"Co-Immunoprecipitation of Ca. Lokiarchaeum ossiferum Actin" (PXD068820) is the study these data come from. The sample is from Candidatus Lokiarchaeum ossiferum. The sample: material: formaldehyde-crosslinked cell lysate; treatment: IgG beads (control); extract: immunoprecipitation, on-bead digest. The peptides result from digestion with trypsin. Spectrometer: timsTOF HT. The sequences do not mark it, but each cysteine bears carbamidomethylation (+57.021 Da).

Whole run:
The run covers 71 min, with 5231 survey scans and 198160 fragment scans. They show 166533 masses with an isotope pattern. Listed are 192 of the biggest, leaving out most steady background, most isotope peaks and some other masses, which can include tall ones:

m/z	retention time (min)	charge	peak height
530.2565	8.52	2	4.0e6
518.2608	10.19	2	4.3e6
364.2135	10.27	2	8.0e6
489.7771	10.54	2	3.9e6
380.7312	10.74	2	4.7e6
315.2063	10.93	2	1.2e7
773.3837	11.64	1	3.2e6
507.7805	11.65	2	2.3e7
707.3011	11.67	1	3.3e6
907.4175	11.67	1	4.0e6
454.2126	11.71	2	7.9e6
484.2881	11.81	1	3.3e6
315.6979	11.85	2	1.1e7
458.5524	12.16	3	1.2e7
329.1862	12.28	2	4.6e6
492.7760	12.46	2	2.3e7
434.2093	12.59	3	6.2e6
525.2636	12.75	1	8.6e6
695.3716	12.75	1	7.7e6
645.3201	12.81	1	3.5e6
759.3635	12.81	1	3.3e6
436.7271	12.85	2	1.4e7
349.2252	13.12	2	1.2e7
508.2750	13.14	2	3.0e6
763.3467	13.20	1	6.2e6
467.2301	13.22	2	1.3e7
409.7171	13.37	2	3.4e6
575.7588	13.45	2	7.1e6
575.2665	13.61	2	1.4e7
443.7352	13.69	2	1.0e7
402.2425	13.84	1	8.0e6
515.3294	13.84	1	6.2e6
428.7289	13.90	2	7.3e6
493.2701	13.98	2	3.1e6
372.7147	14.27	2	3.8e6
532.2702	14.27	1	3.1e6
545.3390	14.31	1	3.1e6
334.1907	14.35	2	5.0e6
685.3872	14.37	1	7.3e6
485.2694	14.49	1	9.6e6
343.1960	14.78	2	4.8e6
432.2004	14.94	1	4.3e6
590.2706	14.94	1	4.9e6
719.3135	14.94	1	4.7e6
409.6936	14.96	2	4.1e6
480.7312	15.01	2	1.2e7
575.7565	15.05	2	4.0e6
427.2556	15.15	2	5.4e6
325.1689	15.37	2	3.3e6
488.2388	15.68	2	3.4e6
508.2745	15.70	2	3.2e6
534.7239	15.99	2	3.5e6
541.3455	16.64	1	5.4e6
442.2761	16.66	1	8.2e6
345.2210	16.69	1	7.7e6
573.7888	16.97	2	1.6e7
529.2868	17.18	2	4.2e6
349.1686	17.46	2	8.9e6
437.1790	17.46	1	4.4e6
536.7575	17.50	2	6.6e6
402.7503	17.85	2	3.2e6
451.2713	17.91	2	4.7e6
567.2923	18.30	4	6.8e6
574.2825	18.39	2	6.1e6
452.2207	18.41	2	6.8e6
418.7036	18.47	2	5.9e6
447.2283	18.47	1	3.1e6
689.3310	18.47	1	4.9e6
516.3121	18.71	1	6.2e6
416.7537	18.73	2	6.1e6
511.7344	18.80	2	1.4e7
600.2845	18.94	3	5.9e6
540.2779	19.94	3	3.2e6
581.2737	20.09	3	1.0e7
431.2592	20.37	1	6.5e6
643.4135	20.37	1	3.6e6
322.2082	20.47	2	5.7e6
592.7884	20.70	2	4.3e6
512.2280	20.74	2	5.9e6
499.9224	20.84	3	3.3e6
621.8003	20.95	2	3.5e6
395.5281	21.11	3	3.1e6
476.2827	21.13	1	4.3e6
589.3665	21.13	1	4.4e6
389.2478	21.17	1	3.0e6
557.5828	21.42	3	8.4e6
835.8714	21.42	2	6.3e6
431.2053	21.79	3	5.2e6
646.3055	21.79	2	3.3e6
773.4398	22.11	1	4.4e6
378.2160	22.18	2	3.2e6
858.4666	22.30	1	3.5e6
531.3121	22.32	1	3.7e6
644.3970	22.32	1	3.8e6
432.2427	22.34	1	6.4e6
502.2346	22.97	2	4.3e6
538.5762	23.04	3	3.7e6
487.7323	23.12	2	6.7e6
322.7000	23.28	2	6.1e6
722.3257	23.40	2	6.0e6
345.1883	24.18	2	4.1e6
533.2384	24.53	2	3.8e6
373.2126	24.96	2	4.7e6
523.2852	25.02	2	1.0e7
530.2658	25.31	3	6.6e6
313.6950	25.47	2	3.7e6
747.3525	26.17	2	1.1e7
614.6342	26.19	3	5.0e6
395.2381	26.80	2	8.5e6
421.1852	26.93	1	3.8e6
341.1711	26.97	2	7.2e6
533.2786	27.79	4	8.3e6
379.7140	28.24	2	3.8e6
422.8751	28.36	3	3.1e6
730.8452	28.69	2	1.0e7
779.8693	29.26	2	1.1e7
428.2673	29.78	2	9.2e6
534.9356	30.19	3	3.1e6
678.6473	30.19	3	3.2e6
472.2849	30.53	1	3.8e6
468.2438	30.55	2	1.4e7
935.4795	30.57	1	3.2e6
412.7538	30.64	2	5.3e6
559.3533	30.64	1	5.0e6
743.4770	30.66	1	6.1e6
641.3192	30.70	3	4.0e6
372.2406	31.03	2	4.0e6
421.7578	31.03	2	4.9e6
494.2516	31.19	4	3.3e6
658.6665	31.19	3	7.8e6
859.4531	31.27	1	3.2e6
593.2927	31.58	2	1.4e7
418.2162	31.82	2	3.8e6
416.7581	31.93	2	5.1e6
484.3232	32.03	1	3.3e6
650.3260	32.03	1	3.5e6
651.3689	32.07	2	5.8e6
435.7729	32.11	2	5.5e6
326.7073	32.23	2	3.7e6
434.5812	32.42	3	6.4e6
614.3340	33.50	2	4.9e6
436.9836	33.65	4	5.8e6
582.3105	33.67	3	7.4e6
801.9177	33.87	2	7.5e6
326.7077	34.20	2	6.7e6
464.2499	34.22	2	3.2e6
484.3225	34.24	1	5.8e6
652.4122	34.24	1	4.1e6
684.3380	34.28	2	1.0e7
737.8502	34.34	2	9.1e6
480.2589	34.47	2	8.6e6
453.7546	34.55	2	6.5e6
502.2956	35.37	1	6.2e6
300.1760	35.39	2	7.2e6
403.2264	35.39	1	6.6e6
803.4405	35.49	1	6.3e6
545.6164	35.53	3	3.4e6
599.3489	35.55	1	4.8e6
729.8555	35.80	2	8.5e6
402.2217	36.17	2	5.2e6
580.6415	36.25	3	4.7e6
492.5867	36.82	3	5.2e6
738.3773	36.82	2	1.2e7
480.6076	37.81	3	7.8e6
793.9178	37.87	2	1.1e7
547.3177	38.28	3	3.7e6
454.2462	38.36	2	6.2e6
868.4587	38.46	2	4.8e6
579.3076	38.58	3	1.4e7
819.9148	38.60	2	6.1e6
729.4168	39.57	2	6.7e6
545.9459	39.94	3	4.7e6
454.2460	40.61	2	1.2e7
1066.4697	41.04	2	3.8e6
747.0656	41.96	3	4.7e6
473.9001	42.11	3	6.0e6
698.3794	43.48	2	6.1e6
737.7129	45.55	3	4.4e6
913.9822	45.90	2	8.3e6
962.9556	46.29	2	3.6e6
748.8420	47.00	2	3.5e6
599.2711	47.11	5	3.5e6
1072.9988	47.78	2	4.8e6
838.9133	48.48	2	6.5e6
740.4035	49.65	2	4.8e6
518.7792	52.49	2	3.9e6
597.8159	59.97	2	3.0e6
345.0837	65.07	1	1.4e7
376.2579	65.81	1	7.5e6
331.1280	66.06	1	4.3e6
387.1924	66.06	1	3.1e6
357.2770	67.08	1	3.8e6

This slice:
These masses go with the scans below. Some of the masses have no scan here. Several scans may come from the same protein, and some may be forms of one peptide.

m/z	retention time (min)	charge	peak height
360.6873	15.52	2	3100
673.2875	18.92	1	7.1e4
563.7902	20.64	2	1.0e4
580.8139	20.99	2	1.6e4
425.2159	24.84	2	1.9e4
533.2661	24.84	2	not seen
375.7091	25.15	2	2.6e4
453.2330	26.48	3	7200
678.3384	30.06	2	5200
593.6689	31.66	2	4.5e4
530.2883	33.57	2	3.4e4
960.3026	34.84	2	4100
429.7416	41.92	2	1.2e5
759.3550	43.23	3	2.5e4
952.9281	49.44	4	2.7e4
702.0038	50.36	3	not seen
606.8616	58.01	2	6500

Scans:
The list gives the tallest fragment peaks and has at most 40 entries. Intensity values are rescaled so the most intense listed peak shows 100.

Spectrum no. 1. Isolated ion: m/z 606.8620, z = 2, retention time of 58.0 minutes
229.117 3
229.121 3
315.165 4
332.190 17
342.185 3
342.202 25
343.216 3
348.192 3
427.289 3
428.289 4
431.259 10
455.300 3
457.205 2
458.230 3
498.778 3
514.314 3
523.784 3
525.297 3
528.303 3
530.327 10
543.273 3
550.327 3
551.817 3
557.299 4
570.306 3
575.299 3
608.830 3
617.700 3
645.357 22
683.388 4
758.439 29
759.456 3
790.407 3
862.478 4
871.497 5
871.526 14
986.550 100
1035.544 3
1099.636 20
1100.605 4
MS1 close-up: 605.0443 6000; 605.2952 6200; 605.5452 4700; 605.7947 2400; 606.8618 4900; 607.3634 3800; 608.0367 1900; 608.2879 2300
Interpretation: ILDLLDVVGQK, secure, 99%
Protein: Iron-sulfur cluster carrier protein (NEF87_001801, A0ABY6HQ12)
Peak assignments:
229.117  internal LD
315.165  y_3-NH3
332.190  y_3
342.202  b_3
431.259  y_4
530.327  y_5
550.327  y_10++
645.357  y_6
683.388  b_6
758.439  y_7
871.526  y_8
986.550  y_9
1099.636  y_10

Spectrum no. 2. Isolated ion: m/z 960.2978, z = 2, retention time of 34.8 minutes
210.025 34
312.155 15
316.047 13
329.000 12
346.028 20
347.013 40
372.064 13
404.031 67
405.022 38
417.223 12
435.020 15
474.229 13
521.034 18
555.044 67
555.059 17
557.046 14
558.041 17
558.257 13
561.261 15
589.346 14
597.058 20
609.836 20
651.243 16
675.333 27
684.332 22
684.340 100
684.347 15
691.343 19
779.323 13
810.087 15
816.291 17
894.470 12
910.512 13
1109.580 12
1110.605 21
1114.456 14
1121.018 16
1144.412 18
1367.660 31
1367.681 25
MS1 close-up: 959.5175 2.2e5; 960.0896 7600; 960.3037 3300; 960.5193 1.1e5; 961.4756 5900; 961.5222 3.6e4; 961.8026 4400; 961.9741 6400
Interpretation: not identified

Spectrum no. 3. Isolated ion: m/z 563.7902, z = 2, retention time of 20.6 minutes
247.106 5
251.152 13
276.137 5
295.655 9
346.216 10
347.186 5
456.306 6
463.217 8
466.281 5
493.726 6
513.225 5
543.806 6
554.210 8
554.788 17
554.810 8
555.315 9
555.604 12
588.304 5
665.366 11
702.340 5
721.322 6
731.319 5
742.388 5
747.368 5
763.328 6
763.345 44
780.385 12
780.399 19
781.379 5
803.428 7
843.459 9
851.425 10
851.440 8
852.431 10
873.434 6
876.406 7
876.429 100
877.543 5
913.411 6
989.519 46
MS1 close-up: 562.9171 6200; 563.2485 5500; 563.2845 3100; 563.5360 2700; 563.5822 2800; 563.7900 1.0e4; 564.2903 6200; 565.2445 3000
Interpretation: HLITAEDAEK, secure, 99%
Protein: Chemotaxis protein CheA (NEF87_000981, A0ABY6HMG2)
Peak assignments:
251.152  b_2
347.186  y_3
554.788  parent-H2O++
665.366  b_6
763.345  y_7
780.385  b_7
851.425  b_8
852.431  b_8 isotope
876.429  y_8
989.519  y_9

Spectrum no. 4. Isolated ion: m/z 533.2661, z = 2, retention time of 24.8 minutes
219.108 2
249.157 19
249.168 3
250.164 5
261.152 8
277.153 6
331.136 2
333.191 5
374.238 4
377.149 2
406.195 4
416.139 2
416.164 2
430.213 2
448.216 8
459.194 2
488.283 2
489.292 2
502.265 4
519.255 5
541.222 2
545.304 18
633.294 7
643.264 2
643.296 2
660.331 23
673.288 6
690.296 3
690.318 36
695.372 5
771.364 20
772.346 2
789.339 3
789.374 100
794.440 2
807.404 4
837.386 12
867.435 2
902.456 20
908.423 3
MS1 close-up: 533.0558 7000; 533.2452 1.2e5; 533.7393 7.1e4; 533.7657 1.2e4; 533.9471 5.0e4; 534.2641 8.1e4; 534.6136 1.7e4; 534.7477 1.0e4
Interpretation: YIEDGNLGGK, secure, 99%
Protein: K(+)-insensitive pyrophosphate-energized proton pump (hppA, A0ABY6HLR5)
Peak assignments:
249.157  a_2
261.152  y_3
277.153  b_2
374.238  y_4
406.195  b_3
416.139  internal EDGN
488.283  y_5
545.304  y_6
643.296  y_7-NH3
660.331  y_7
771.364  y_8-H2O
772.346  y_8-NH3
789.374  y_8
902.456  y_9

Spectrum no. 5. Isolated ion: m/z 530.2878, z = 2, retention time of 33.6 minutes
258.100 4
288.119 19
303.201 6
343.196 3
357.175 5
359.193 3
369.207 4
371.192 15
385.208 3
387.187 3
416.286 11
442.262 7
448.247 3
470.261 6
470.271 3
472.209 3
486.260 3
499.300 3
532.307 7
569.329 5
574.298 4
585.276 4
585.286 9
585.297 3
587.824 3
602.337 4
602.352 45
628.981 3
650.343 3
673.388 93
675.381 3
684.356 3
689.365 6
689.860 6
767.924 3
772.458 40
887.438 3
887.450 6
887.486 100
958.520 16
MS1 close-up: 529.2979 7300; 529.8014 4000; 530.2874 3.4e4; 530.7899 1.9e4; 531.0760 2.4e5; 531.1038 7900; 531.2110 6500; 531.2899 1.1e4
Interpretation: TADVAADLVGK, secure, 99%
Protein: K(+)-insensitive pyrophosphate-energized proton pump (hppA, A0ABY6HLR5)
Peak assignments:
288.119  b_3
303.201  y_3
357.175  internal ADVA
359.193  a_4
371.192  internal AADL
385.208  internal DLVG
387.187  b_4
416.286  y_4
602.352  y_6
673.388  y_7
772.458  y_8
887.486  y_9
958.520  y_10

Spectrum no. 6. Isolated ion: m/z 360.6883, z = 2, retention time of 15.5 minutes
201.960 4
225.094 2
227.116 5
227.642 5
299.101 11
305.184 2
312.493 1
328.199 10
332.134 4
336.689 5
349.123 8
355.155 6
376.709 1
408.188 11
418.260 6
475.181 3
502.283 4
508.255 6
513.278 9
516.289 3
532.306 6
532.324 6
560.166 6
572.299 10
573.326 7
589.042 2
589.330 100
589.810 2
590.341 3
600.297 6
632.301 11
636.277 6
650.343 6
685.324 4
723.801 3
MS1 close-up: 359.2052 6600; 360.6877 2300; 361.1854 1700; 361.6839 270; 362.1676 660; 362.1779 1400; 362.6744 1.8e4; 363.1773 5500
Interpretation: MGNISAK, probable, 95%
Protein: Uncharacterized protein (NEF87_004556, A0ABY6I0C3)
Peak assignments:
305.184  y_3
418.260  y_4
532.306  y_5
572.299  y_6-NH3
589.330  y_6

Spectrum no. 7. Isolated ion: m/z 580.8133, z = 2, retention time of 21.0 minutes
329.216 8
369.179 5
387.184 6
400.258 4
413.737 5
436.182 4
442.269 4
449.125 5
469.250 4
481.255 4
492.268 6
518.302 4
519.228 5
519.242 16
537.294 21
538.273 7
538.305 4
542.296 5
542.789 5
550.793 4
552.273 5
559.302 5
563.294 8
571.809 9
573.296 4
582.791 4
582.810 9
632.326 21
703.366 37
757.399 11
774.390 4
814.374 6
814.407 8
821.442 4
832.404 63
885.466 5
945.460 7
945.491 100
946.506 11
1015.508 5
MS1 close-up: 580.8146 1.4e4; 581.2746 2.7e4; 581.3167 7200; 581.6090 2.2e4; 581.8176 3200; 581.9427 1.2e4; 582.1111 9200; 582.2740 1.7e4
Interpretation: SKIEALDQEK, secure, 99%
Protein: Uncharacterized protein (NEF87_004556, A0ABY6I0C3)
Peak assignments:
329.216  b_3
387.184  y_3-NH3
442.269  internal KIEA
519.242  y_4
537.294  y_9++
571.809  parent-H2O++
632.326  y_5
703.366  y_6
757.399  b_7
814.407  y_7-H2O
832.404  y_7
885.466  b_8
945.491  y_8

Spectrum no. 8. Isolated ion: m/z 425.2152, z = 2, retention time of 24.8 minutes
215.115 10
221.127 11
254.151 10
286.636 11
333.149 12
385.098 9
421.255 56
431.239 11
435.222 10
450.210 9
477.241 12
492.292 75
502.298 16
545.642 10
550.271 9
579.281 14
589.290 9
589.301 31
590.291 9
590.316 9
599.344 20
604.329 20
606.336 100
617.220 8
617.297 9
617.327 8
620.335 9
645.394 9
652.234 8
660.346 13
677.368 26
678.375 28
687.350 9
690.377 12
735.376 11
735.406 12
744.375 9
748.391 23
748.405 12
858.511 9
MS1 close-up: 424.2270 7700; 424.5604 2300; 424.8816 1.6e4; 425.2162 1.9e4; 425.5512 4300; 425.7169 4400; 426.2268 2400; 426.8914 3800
Interpretation: DGANAFVR, probable, 85%
Protein: K(+)-insensitive pyrophosphate-energized proton pump (hppA, A0ABY6HLR5)
Peak assignments:
421.255  y_3
492.292  y_4
589.301  y_5-NH3
606.336  y_5
660.346  y_6-NH3
677.368  y_6

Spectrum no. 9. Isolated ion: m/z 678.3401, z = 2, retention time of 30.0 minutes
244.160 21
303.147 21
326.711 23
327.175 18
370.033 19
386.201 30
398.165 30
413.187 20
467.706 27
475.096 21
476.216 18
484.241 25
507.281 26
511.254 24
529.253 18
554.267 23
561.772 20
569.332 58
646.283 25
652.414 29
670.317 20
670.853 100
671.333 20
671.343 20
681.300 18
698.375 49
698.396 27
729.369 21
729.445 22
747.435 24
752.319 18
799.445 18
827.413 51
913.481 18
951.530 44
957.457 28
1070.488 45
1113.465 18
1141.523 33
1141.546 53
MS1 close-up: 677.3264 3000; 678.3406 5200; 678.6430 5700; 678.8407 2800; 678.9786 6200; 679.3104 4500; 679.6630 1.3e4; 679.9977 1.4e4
Interpretation: TLANEEEPLDPK, probable, 90%
Protein: Uncharacterized protein (NEF87_004556, A0ABY6I0C3)
Peak assignments:
511.254  b_5-H2O
529.253  b_5
569.332  y_5
698.375  y_6
827.413  y_7
1070.488  y_9
1141.546  y_10

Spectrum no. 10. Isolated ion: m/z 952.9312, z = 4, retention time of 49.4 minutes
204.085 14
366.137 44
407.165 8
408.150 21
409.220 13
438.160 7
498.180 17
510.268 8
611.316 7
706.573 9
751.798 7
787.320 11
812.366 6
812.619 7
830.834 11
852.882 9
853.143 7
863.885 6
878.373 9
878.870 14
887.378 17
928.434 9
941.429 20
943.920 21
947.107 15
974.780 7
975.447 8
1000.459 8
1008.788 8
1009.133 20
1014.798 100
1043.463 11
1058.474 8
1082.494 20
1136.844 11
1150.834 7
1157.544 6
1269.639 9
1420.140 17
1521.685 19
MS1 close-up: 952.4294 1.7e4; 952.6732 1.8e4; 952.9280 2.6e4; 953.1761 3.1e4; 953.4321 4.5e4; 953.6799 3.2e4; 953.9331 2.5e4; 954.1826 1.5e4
Interpretation: no reliable match

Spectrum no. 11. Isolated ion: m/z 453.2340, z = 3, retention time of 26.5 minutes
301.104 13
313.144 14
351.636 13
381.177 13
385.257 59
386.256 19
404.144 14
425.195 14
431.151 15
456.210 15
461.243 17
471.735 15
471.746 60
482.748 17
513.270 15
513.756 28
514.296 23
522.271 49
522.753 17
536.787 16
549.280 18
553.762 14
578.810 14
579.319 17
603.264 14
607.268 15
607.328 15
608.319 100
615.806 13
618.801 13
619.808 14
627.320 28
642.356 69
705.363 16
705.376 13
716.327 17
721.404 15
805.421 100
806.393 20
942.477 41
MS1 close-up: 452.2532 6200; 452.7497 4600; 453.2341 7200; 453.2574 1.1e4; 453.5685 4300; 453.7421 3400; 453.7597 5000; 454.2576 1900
Interpretation: SNLTHYQEPLR, secure, 99%
Protein: Iron-sulfur cluster carrier protein (NEF87_001801, A0ABY6HQ12)
Peak assignments:
385.257  y_3
471.746  y_7++
513.270  y_8-H2O++
513.756  y_8-NH3++
514.296  y_4
522.271  y_8++
578.810  y_9++
627.320  y_10-NH3++
642.356  y_5
716.327  b_6
805.421  y_6
942.477  y_7

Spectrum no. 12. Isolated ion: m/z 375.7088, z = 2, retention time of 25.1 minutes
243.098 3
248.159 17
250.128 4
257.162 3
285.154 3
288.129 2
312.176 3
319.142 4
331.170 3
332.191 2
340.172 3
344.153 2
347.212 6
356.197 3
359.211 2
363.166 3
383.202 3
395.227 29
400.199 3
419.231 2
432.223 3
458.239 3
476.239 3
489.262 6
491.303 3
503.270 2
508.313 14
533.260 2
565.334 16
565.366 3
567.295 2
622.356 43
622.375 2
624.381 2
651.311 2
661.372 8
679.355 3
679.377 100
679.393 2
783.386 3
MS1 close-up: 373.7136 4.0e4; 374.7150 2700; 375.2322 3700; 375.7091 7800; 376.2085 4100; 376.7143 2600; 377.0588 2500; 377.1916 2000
Interpretation: AGGGIFTK, secure, 99%
Protein: K(+)-insensitive pyrophosphate-energized proton pump (hppA, A0ABY6HLR5)
Peak assignments:
248.159  y_2
285.154  internal GGGI
356.197  b_5
395.227  y_3
419.231  internal GIFT
508.313  y_4
565.334  y_5
622.356  y_6
661.372  y_7-H2O
679.377  y_7

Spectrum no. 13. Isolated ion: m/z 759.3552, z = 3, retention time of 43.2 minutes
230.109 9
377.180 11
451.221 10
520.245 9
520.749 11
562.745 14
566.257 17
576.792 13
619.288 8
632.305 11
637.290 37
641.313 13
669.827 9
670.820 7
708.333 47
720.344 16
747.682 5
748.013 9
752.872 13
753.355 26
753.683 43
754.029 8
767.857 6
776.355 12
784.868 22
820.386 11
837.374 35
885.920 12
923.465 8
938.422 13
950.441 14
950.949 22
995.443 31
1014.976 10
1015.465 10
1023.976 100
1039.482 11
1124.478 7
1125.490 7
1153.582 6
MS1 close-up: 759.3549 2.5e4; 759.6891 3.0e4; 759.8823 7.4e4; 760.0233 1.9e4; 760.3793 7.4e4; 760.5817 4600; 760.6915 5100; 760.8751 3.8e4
Interpretation: TQFEEHPGILEGTEAADFER, secure, 99%
Protein: a variant or close relative of K(+)-insensitive pyrophosphate-energized proton pump (hppA, A0ABY6HLR5)
Peak assignments:
230.109  b_2
377.180  b_3
520.245  b_9++
520.749  b_9++ isotope
562.745  y_10++
566.257  y_4
576.792  b_10++
619.288  y_11++
632.305  b_11-H2O++
637.290  y_5
641.313  b_11++
669.827  b_12++
708.333  y_6
720.344  b_13++
752.872  y_14++
753.355  parent-H2O+++
753.683  parent-NH3+++
776.355  b_14-NH3++
784.868  b_14++
820.386  b_15++
837.374  y_7
885.920  y_16++
938.422  y_8
950.441  y_17++
950.949  y_17++ isotope
995.443  y_9
1014.976  y_18-H2O++
1015.465  y_18-NH3++
1023.976  y_18++
1039.482  b_9
1124.478  y_10
1125.490  y_10 isotope

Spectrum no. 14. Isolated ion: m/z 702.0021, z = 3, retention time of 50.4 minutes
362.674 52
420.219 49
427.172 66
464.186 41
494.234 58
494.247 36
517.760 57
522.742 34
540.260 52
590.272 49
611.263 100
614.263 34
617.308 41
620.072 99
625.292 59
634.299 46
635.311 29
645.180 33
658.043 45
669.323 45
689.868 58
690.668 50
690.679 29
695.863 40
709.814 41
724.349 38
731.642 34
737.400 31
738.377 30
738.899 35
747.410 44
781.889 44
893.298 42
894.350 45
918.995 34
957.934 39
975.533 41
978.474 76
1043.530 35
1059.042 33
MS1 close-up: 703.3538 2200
Interpretation: NQGHLADLETTSLLFECR, probable, 90%
Protein: Chemotaxis protein CheA (NEF87_000981, A0ABY6HMG2)
Peak assignments:
362.674  y_5++
464.186  y_3
540.260  b_10++
611.263  y_4
625.292  b_12-H2O++
634.299  b_12++
724.349  y_5
738.377  b_14-H2O++
978.474  b_9

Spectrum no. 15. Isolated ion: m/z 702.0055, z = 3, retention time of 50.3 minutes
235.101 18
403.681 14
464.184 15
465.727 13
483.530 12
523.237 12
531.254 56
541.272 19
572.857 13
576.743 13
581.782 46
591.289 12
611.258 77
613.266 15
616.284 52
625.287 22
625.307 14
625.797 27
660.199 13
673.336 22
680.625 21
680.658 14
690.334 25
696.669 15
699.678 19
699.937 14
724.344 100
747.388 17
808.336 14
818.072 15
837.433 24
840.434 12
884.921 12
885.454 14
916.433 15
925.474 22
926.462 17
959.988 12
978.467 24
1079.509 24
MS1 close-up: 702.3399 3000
Same precursor as scan 14 and at about the same time. The peaks in common include that scan's b_9, y_3, y_4 and y_5.
Interpretation: NQGHLADLETTSLLFECR, probable, 90%
Protein: Chemotaxis protein CheA (NEF87_000981, A0ABY6HMG2)
Peak assignments:
464.184  y_3
531.254  b_10-H2O++
581.782  b_11-H2O++
611.258  y_4
625.287  b_12-H2O++
625.797  b_12-NH3++
724.344  y_5
747.388  b_14++
837.433  y_6
885.454  b_16++
978.467  b_9
1079.509  b_10

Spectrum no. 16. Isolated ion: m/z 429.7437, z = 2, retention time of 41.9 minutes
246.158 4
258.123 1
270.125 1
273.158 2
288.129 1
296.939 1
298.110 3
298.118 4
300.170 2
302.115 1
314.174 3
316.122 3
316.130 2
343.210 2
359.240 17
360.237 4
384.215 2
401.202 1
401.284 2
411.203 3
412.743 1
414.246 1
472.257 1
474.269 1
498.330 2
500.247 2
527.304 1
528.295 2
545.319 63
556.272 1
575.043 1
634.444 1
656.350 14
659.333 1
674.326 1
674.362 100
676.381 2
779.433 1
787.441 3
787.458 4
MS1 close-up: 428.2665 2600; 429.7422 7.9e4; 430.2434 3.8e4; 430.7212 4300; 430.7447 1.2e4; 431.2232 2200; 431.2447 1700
Interpretation: no peptide assigned

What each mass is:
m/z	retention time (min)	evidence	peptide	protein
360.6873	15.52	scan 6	MGNISAK	Uncharacterized protein (A0ABY6I0C3)
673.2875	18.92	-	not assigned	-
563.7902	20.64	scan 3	HLITAEDAEK	Chemotaxis protein CheA (A0ABY6HMG2)
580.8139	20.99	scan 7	SKIEALDQEK	Uncharacterized protein (A0ABY6I0C3)
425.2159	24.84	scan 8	DGANAFVR	hppA
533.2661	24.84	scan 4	YIEDGNLGGK	hppA
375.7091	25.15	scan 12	AGGGIFTK	hppA
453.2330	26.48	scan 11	SNLTHYQEPLR	Iron-sulfur cluster carrier protein (A0ABY6HQ12)
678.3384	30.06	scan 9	TLANEEEPLDPK	Uncharacterized protein (A0ABY6I0C3)
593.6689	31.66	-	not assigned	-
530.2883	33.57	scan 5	TADVAADLVGK	hppA
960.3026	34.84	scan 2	not assigned	-
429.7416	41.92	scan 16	not assigned	-
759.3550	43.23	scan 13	TQFEEHPGILEGTEAADFER	a variant or close relative of hppA
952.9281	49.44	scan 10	not assigned	-
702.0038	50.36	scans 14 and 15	NQGHLADLETTSLLFECR	Chemotaxis protein CheA (A0ABY6HMG2)
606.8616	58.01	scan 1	ILDLLDVVGQK	Iron-sulfur cluster carrier protein (A0ABY6HQ12)

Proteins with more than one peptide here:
- Scans 1 and 11: 2 peptides of Iron-sulfur cluster carrier protein (NEF87_001801, A0ABY6HQ12). These scans cover residues 217-227 and 235-245 of its 303 residues.
- Scans 3, 14 and 15: 2 peptides of Chemotaxis protein CheA (NEF87_000981, A0ABY6HMG2). These scans cover residues 78-95 and 492-501 of its 709 residues.
- Scans 4, 5, 8, 12 and 13: 5 peptides of K(+)-insensitive pyrophosphate-energized proton pump (hppA, A0ABY6HLR5) or of its close relatives.
- Scans 6, 7 and 9: 3 peptides of Uncharacterized protein (NEF87_004556, A0ABY6I0C3). These scans cover residues 54-65, 141-147 and 184-193 of its 419 residues.